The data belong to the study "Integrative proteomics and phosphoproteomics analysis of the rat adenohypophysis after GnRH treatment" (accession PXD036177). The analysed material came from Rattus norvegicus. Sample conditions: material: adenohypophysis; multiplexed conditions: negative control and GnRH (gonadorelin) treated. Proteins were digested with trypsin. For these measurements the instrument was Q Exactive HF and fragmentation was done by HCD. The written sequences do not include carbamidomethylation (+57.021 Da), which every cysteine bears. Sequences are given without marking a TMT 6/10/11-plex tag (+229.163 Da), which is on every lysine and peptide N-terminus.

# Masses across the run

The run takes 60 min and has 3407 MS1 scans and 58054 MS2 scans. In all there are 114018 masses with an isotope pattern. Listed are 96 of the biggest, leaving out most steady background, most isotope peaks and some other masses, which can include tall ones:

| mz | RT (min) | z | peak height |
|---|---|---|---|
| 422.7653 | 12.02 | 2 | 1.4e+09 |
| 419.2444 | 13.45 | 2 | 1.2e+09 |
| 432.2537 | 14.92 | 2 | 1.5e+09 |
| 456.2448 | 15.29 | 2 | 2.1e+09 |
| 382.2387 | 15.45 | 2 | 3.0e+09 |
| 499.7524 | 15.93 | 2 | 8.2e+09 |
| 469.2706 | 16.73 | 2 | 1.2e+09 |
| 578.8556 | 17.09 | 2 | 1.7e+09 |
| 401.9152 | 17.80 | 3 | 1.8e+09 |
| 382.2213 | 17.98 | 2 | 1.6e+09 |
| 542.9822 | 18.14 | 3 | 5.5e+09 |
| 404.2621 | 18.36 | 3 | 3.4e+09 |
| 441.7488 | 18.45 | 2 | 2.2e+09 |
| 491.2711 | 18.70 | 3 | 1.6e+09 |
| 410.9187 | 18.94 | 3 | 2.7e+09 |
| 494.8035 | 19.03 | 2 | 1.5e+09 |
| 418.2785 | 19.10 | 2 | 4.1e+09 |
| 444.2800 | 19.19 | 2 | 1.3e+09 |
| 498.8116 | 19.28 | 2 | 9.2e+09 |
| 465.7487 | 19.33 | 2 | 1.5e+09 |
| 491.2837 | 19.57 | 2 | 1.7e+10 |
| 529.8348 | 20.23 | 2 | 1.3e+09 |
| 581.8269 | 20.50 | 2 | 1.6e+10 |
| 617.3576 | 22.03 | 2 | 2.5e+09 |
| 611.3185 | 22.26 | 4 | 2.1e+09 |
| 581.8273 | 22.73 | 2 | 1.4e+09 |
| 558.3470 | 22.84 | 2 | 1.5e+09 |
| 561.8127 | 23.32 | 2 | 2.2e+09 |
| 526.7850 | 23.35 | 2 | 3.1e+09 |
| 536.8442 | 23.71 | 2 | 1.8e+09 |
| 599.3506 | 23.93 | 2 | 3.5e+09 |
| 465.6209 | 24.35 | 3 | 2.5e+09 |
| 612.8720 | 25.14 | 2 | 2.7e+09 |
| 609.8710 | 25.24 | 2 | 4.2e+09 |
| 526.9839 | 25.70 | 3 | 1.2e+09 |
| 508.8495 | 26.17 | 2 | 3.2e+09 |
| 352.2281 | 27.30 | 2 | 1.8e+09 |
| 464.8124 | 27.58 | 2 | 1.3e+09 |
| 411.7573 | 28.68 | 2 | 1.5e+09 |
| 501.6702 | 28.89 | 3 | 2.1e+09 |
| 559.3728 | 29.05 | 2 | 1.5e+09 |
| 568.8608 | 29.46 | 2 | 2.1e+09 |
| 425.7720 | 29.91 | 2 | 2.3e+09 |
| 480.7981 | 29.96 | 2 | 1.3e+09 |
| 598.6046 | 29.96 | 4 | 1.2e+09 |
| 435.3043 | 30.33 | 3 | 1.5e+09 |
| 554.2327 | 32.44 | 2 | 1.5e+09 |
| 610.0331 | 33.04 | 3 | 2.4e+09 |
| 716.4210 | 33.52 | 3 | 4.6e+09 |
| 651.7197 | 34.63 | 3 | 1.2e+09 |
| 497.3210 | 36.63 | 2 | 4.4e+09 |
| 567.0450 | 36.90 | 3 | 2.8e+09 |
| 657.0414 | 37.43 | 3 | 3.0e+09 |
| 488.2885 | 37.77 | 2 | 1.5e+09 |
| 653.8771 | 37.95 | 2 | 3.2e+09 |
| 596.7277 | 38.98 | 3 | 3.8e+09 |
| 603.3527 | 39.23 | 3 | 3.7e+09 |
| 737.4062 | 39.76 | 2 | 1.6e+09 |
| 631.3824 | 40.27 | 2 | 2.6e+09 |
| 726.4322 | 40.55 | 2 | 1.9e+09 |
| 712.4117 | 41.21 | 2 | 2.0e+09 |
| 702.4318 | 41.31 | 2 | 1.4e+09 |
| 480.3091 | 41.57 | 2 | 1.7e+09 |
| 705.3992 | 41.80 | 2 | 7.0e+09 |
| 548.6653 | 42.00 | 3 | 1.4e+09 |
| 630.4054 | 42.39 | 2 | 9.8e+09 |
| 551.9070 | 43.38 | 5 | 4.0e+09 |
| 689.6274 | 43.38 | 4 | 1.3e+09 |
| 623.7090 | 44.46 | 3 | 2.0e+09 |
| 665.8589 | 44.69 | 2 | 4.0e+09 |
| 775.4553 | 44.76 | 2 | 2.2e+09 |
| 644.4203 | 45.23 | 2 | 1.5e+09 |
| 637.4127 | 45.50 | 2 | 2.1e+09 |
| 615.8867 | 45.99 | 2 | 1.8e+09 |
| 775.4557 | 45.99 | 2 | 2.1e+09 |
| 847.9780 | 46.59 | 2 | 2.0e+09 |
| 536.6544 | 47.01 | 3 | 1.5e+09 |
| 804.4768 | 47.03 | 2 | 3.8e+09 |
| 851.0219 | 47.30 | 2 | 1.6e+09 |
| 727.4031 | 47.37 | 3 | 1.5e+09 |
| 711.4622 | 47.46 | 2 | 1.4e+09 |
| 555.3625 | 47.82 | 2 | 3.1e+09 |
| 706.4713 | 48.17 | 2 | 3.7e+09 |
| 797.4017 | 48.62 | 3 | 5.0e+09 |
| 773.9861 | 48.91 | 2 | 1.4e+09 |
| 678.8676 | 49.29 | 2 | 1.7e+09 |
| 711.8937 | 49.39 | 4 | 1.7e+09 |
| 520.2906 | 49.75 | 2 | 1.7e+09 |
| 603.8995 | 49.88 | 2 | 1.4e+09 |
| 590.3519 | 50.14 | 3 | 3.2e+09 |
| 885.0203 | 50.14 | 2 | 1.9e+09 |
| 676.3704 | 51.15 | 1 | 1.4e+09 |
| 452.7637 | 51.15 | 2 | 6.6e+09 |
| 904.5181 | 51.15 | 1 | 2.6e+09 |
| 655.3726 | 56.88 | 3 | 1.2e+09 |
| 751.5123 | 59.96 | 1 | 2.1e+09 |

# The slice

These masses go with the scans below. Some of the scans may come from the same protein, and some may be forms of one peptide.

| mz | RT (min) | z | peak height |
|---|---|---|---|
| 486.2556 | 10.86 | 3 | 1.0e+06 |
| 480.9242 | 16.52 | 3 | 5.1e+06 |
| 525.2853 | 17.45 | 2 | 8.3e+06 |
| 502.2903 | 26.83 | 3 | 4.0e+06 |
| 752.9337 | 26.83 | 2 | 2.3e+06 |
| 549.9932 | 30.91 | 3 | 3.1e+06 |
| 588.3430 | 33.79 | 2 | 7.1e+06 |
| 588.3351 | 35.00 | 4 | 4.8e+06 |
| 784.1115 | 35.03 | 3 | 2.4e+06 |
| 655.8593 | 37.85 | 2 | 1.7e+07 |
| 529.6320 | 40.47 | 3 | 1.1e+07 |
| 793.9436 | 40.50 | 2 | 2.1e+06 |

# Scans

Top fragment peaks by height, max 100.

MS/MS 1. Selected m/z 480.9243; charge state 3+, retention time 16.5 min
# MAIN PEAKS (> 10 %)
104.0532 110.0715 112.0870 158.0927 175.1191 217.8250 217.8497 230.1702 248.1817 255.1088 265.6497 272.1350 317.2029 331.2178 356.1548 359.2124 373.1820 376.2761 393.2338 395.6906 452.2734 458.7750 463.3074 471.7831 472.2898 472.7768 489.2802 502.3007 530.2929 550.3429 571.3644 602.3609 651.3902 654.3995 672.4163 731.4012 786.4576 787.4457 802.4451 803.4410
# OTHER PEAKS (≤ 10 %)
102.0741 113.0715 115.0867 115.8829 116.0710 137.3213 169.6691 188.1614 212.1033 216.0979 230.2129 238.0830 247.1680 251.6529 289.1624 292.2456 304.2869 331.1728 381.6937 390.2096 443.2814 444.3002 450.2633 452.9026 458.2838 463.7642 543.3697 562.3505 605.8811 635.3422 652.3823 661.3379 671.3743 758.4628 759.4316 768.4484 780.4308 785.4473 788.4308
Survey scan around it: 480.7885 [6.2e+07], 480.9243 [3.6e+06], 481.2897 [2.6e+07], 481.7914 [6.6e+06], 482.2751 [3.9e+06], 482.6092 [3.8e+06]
Putative IDs:
* YHMETSSK, confident
From: Oxysterol-binding protein (Osbpl10, F1LWM8)
Peak identities:
376.2761 → y1
463.3074 → y2
550.3429 → y3
651.3902 → y4
780.4308 → y5
393.2338 → b1
530.2929 → b2
265.6497 → b2(2+)
661.3379 → b3
331.1728 → b3(2+)
395.6906 → b4(2+)
502.3007 → a2
104.0532 → imm. M
110.0715 → imm. H
230.1702 → whole tag

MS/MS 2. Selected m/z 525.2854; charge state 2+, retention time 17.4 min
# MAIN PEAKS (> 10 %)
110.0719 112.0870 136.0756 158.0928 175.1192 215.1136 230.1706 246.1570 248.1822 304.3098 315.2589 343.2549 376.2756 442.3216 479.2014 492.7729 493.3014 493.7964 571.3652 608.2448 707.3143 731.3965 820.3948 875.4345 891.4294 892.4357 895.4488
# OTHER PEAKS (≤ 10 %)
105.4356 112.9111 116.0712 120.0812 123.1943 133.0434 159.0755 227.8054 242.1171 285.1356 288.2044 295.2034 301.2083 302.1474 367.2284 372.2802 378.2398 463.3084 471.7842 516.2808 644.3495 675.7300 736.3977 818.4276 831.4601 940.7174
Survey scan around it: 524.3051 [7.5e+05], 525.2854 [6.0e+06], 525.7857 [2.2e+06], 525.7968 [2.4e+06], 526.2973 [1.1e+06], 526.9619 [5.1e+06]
Putative IDs:
* LVECSGR, confident
From: Integrin beta (Itgb2, A0A9K3Y824)
Peak identities:
175.1192 → y1
479.2014 → y4
608.2448 → y5
707.3143 → y6
343.2549 → b1
442.3216 → b2
571.3652 → b3
731.3965 → b4
818.4276 → b5
158.0928 → y1-NH3
215.1136 → y2-NH3
302.1474 → y3-NH3
315.2589 → a1
516.2808 → precursor-H2O(2+)
112.0870 → imm. R-NH3
133.0434 → imm. C(cam)
230.1706 → whole tag

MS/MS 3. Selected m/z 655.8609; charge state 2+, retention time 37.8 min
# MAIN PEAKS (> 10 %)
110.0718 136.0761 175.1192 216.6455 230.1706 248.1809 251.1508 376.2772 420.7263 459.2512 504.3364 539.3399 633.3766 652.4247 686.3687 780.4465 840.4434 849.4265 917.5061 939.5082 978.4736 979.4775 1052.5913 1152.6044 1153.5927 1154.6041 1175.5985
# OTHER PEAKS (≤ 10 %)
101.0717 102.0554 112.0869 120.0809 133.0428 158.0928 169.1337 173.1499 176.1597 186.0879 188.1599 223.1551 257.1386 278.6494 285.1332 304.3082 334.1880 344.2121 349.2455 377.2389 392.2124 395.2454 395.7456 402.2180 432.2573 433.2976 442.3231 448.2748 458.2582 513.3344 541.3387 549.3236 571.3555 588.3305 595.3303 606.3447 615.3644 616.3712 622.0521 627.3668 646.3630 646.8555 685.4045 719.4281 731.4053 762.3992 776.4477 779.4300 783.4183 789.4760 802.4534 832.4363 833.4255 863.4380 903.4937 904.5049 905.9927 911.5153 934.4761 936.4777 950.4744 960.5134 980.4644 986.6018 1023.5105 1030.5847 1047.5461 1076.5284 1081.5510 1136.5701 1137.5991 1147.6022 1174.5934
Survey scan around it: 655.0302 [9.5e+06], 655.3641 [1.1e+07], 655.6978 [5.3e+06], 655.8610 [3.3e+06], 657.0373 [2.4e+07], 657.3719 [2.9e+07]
Putative IDs:
* FATGLGCSLR, probable
From: Histone deacetylase (Hdac5, A0A8I6G4R8)
Peak identities:
175.1192 → y1
762.3992 → y7
863.4380 → y8
934.4761 → y9
377.2389 → b1
448.2748 → b2
549.3236 → b3
606.3447 → b4
719.4281 → b5
776.4477 → b6
936.4777 → b7
1023.5105 → b8
158.0928 → y1-NH3
588.3305 → b4-H2O
349.2455 → a1
646.8555 → precursor-H2O(2+)
112.0869 → imm. R-NH3
120.0809 → imm. F
133.0428 → imm. C(cam)
230.1706 → whole tag
Probable second peptide in the scan: NNIDYEPVHLYK [z=3] - y1 376.2772, b2 458.2582, y2 539.3399, y3 652.4247, b4 686.3687, y4 789.4760, b5 849.4265, b6 978.4736, b8 1174.5934

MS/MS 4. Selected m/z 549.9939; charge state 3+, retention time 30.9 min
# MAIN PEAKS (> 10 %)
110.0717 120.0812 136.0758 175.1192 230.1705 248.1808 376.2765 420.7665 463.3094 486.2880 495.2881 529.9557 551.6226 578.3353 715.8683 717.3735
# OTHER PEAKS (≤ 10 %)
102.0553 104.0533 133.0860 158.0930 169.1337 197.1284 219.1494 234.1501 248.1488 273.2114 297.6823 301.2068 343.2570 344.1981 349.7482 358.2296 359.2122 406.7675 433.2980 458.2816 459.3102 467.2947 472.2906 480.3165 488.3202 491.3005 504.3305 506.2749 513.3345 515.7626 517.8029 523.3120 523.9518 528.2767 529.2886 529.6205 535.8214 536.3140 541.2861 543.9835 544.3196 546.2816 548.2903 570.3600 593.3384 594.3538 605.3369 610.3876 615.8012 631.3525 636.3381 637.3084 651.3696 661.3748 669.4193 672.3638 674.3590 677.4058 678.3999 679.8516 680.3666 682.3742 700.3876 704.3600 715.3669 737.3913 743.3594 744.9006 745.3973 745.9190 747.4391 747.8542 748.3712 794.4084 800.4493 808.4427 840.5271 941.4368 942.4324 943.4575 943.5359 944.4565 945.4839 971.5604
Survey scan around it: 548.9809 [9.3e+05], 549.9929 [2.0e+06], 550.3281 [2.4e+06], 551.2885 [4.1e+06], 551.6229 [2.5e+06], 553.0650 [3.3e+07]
Putative IDs:
* RGLAVNMVDSK, confident
From: RNA helicase (Ddx19b, A0A8I6GAE6)
Peak identities:
376.2765 → y1
463.3094 → y2
578.3353 → y3
677.4058 → y4
808.4427 → y5
840.5271 → b6
420.7665 → b6(2+)
971.5604 → b7
486.2880 → b7(2+)
535.8214 → b8(2+)
593.3384 → b9(2+)
610.3876 → b4-NH3
544.3196 → precursor-NH3(3+)
104.0533 → imm. M
230.1705 → whole tag

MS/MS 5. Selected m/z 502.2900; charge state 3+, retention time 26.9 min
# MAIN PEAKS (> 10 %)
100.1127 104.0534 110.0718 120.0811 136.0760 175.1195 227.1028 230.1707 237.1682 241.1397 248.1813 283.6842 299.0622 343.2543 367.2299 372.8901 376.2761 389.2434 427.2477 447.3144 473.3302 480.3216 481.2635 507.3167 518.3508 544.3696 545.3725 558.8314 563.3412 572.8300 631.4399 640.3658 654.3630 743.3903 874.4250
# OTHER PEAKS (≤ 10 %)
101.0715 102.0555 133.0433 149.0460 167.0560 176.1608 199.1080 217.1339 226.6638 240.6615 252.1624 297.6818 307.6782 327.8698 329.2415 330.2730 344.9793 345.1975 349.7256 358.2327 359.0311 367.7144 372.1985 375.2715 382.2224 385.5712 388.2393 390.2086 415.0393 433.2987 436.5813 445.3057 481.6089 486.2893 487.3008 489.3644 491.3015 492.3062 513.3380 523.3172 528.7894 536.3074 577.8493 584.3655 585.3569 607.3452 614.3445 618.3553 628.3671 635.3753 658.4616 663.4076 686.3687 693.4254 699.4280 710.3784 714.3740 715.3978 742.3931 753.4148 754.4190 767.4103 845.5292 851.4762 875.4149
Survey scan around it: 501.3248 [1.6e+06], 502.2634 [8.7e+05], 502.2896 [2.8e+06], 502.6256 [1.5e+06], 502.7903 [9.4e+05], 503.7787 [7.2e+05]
Putative IDs:
* QQQEMLAAK, confident
From: Histone deacetylase (Hdac5, A0A8I6G4R8)
Peak identities:
376.2761 → y1
447.3144 → y2
518.3508 → y3
631.4399 → y4
358.2327 → b1
486.2893 → b2
614.3445 → b3
743.3903 → b4
874.4250 → b5
715.3978 → a4
101.0715 → imm. Q
102.0555 → imm. E
104.0534 → imm. M
230.1707 → whole tag

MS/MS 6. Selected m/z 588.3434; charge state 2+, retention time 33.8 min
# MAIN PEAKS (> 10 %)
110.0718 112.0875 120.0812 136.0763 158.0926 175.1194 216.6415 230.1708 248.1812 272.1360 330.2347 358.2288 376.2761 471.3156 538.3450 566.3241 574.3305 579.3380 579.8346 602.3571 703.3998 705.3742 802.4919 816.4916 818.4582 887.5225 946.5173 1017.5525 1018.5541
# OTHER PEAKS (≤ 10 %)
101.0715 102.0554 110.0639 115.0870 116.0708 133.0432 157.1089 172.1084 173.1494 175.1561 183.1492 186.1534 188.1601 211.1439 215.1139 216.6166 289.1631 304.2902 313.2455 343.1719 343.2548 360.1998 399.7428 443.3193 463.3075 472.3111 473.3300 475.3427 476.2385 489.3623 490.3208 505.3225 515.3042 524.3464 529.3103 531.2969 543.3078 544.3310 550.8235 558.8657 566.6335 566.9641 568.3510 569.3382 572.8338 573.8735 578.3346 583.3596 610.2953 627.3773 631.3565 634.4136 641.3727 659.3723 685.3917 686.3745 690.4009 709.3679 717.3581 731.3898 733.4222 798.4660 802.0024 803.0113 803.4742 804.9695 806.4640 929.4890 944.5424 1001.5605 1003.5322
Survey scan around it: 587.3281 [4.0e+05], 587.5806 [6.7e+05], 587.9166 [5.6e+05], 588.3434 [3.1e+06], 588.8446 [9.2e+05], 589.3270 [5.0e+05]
Putative IDs:
* QLMTLAGGR, confident
From: Histone deacetylase (Hdac5, A0A8I6G4R8)
Peak identities:
175.1194 → y1
289.1631 → y3
360.1998 → y4
574.3305 → y6
705.3742 → y7
818.4582 → y8
358.2288 → b1
471.3156 → b2
602.3571 → b3
703.3998 → b4
816.4916 → b5
887.5225 → b6
944.5424 → b7
1001.5605 → b8
157.1089 → y1-H2O
158.0926 → y1-NH3
215.1139 → y2-NH3
272.1360 → y3-NH3
343.1719 → y4-NH3
685.3917 → b4-H2O
686.3745 → b4-NH3
798.4660 → b5-H2O
330.2347 → a1
443.3193 → a2
579.3380 → precursor-H2O(2+)
579.8346 → precursor-NH3(2+)
101.0715 → imm. Q
112.0875 → imm. R-NH3
230.1708 → whole tag

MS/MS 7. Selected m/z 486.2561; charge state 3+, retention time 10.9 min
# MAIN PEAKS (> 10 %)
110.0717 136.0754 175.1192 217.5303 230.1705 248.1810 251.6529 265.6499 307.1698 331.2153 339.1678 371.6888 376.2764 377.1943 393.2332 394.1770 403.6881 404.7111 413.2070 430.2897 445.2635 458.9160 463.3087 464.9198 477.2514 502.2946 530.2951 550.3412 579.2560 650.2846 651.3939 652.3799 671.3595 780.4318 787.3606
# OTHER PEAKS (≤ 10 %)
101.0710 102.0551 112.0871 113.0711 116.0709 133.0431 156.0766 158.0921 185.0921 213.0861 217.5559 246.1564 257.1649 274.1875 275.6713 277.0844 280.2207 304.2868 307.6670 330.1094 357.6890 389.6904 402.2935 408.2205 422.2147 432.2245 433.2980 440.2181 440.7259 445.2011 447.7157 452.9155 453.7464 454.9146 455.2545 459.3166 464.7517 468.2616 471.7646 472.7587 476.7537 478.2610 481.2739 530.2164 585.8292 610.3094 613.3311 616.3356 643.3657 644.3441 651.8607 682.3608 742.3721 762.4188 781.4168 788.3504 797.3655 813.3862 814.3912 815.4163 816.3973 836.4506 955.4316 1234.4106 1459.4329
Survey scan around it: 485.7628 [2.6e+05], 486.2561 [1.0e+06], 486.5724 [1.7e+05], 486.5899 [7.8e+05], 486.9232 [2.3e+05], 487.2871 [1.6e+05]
Compared with scan 1, this peptide measures about 16.00 Da heavier. Shared peaks include scan 1's b1, b2, b2(2+), y1, y2, y3, y4 and y5. Shifted by that mass, divided by the ion's charge: scan 1's b3(2+) to 339.1678, b4(2+) to 403.6881.
Putative IDs:
* YHM(+15.99)ETSSK, confident
From: Oxysterol-binding protein (Osbpl10, F1LWM8)
Peak identities:
376.2764 → y1
463.3087 → y2
550.3412 → y3
275.6713 → y3(2+)
651.3939 → y4
780.4318 → y5
393.2332 → b1
530.2951 → b2
265.6499 → b2(2+)
339.1678 → b3(2+)
403.6881 → b4(2+)
762.4188 → y5-H2O
613.3311 → b3-CH4SO
742.3721 → b4-CH4SO
502.2946 → a2
464.9198 → precursor-CH4SO(3+)
102.0551 → imm. E
110.0717 → imm. H
136.0754 → imm. Y
230.1705 → whole tag

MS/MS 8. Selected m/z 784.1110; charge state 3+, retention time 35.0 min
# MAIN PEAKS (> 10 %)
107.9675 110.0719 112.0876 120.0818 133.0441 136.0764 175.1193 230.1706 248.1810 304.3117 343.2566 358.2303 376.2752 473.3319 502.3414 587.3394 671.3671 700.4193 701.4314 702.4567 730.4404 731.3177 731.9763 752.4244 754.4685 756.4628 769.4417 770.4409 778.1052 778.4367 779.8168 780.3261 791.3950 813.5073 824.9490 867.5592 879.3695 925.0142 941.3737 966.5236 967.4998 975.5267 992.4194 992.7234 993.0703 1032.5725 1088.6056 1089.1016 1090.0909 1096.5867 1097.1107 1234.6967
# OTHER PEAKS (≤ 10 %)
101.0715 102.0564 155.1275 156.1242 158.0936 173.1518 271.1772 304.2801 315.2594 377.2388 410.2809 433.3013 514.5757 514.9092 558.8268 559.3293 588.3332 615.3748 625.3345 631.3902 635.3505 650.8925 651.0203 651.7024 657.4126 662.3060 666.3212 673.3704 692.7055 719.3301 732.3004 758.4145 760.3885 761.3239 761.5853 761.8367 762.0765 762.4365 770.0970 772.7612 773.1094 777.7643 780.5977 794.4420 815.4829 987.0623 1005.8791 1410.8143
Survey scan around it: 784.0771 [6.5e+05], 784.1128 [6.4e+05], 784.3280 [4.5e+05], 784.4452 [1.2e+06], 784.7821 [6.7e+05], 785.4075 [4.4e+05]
Putative IDs:
* KDREELAQQYETILR, confident
From: Synaptic vesicle glycoprotein 2A (Sv2a, Q02563)
Peak identities:
175.1193 → y1
502.3414 → y4
631.3902 → y5
794.4420 → y6
1234.6967 → y10
824.9490 → y13(2+)
702.4567 → b2
558.8268 → b5(2+)
615.3748 → b6(2+)
650.8925 → b7(2+)
925.0142 → b11(2+)
975.5267 → b12(2+)
1088.6056 → b14(2+)
158.0936 → y1-NH3
271.1772 → y2-NH3
1032.5725 → y8-H2O
673.3704 → y11-H2O(2+)
1410.8143 → b8-H2O
770.4409 → b9-NH3(2+)
966.5236 → b12-H2O(2+)
778.1052 → precursor-H2O(3+)
778.4367 → precursor-NH3(3+)
101.0715 → imm. Q
102.0564 → imm. E
112.0876 → imm. R-NH3
136.0764 → imm. Y
230.1706 → whole tag
559.3293 → b5(2+) iso1
1089.1016 → b14(2+) iso1
Probable second peptide in the scan: QTGAILPPSPK [z=2] - y2 473.3319, b4 587.3394, y5 754.4685, b6 813.5073, y6 867.5592

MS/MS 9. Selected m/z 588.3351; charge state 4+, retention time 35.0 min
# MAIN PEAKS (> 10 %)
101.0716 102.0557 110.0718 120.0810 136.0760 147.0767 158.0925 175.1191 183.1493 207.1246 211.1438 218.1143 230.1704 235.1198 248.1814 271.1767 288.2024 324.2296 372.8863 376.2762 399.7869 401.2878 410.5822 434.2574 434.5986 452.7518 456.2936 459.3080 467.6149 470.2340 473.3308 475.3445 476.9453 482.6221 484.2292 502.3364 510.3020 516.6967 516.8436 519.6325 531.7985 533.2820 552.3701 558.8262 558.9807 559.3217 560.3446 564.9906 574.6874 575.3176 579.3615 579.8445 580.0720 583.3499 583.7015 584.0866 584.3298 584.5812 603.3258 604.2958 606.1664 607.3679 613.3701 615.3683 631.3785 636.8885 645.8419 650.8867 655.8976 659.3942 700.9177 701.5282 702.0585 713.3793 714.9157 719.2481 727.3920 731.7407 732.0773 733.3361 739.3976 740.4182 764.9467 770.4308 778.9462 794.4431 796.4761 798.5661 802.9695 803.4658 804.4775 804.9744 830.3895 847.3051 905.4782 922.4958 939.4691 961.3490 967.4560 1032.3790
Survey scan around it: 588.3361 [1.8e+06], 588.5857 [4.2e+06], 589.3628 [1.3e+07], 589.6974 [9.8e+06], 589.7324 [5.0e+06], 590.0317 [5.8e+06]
The same neutral mass as scan 8, in a different charge state and at about the same time. Shared peaks include that scan's b5(2+), b6(2+), b7(2+), y1, y4, y5 and y6.
Putative IDs:
* KDREELAQQYETILR, confident
From: Synaptic vesicle glycoprotein 2A (Sv2a, Q02563)
Peak identities:
175.1191 → y1
288.2024 → y2
401.2878 → y3
502.3364 → y4
631.3785 → y5
794.4431 → y6
922.4958 → y7
558.8262 → b5(2+)
372.8863 → b5(3+)
615.3683 → b6(2+)
410.5822 → b6(3+)
650.8867 → b7(2+)
434.2574 → b7(3+)
714.9157 → b8(2+)
476.9453 → b8(3+)
778.9462 → b9(2+)
519.6325 → b9(3+)
158.0925 → y1-NH3
271.1767 → y2-NH3
613.3701 → y5-H2O
905.4782 → y7-NH3
452.7518 → y7-H2O(2+)
770.4308 → b9-NH3(2+)
101.0716 → imm. Q
102.0557 → imm. E
136.0760 → imm. Y
230.1704 → whole tag
Probable second peptide in the scan: VCDEPHPLLVK [z=3] - y1 376.2762, y2 475.3445, b3 604.2958, b4 733.3361, y5 798.5661, b5 830.3895, b6 967.4560

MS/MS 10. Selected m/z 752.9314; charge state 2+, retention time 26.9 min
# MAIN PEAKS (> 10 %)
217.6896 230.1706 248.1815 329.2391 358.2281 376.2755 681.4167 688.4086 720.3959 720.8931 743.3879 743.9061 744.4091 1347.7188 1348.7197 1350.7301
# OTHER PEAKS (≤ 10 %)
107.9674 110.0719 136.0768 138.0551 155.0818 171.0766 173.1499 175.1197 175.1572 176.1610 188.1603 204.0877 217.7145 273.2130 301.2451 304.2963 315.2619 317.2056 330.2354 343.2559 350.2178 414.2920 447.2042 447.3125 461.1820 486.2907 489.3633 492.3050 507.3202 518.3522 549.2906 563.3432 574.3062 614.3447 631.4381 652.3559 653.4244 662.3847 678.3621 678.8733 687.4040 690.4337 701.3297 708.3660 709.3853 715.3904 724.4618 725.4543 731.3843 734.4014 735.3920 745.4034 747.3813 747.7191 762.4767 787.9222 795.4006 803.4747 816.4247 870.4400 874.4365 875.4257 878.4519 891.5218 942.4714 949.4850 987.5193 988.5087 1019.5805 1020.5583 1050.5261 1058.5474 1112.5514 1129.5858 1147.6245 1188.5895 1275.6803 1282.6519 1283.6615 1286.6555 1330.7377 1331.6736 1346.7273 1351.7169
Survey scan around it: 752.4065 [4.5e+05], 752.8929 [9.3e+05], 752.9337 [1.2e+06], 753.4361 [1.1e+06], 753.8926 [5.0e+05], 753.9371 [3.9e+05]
The same neutral mass as scan 5, at another charge and at about the same time. The peaks in common include that scan's b2, b3, b4, b5, y1, y2, y3 and y4.
Putative IDs:
* QQQEMLAAK, confident
From: Histone deacetylase (Hdac5, A0A8I6G4R8)
Peak identities:
376.2755 → y1
447.3125 → y2
518.3522 → y3
631.4381 → y4
762.4767 → y5
891.5218 → y6
1019.5805 → y7
1147.6245 → y8
358.2281 → b1
486.2907 → b2
614.3447 → b3
743.3879 → b4
874.4365 → b5
987.5193 → b6
1058.5474 → b7
1129.5858 → b8
1112.5514 → b8-NH3
330.2354 → a1
715.3904 → a4
744.4091 → precursor-NH3(2+)
230.1706 → whole tag

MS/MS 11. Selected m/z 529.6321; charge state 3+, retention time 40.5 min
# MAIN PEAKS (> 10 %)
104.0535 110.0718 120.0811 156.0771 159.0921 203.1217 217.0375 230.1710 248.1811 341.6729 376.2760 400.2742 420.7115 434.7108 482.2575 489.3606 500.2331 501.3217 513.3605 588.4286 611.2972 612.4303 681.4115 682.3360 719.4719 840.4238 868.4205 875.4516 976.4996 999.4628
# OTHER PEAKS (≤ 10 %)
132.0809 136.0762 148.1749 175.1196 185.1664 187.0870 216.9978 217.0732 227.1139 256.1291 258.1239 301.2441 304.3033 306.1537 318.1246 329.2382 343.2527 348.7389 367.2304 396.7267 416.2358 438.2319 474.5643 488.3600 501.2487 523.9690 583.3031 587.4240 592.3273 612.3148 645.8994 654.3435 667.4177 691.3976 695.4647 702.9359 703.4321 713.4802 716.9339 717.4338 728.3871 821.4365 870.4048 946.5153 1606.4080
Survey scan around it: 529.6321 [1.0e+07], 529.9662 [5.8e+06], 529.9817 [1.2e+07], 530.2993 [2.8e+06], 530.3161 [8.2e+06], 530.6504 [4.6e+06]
Putative IDs:
* HDEAWMVLK, confident
From: Synaptic vesicle glycoprotein 2A (Sv2a, Q02563)
Peak identities:
376.2760 → y1
489.3606 → y2
588.4286 → y3
719.4719 → y4
367.2304 → b1
482.2575 → b2
611.2972 → b3
306.1537 → b3(2+)
682.3360 → b4
341.6729 → b4(2+)
868.4205 → b5
434.7108 → b5(2+)
999.4628 → b6
500.2331 → b6(2+)
583.3031 → a3
654.3435 → a4
840.4238 → a5
258.1239 → int(AW)
104.0535 → imm. M
110.0718 → imm. H
159.0921 → imm. W
230.1710 → whole tag

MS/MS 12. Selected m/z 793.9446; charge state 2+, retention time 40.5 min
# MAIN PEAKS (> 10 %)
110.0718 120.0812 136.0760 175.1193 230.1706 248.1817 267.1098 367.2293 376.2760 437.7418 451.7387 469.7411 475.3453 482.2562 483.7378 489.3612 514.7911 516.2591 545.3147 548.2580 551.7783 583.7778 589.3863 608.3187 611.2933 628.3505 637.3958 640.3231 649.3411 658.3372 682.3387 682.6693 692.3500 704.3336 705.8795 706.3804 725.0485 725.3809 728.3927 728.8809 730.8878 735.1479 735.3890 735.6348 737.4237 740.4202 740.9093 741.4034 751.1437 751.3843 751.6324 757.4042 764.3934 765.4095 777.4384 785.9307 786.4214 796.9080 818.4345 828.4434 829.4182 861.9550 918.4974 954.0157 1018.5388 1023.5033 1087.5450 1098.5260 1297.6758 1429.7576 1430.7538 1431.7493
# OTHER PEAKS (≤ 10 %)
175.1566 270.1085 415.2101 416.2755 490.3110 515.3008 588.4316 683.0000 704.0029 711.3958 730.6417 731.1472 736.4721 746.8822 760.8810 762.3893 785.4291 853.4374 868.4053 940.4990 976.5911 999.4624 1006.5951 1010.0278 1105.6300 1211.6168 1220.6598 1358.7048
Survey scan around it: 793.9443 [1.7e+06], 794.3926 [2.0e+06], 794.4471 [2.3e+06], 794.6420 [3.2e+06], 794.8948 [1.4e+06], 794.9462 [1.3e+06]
Same neutral mass as scan 11, in a different charge state and at about the same time. Recurring here: scan 11's b2, b3, b4, b5, b6, y1, y2 and y3.
Putative IDs:
* HDEAWMVLK, confident
From: Synaptic vesicle glycoprotein 2A (Sv2a, Q02563)
Peak identities:
376.2760 → y1
489.3612 → y2
588.4316 → y3
976.5911 → y6
1105.6300 → y7
1220.6598 → y8
367.2293 → b1
482.2562 → b2
611.2933 → b3
682.3387 → b4
868.4053 → b5
999.4624 → b6
1098.5260 → b7
1211.6168 → b8
785.4291 → precursor-NH3(2+)
110.0718 → imm. H
230.1706 → whole tag

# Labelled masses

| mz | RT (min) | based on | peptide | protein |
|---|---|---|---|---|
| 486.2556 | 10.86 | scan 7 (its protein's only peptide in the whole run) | YHM(+15.99)ETSSK | Osbpl10 (rests on one peptide) |
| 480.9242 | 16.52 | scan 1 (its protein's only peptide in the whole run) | YHMETSSK | Osbpl10 (rests on one peptide) |
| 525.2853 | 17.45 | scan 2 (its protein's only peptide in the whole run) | LVECSGR | Itgb2 (rests on one peptide) |
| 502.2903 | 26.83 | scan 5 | QQQEMLAAK | Hdac5 |
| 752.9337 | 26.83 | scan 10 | QQQEMLAAK | Hdac5 |
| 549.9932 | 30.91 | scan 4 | RGLAVNMVDSK | Ddx19b |
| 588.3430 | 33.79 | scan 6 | QLMTLAGGR | Hdac5 |
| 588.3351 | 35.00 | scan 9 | KDREELAQQYETILR | Sv2a |
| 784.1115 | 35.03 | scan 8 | KDREELAQQYETILR | Sv2a |
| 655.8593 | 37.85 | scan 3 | FATGLGCSLR | Hdac5 |
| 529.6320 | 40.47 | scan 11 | HDEAWMVLK | Sv2a |
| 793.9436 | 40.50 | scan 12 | HDEAWMVLK | Sv2a |

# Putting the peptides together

- Scans 3, 5, 6 and 10: 3 peptides of Histone deacetylase (Hdac5, A0A8I6G4R8). These scans cover residues 120-128, 981-989 and 1056-1065 of its 1114 residues.
- Scans 8, 9, 11 and 12: 2 peptides of Synaptic vesicle glycoprotein 2A (Sv2a, Q02563). These scans cover residues 143-157 and 367-375 of its 742 residues.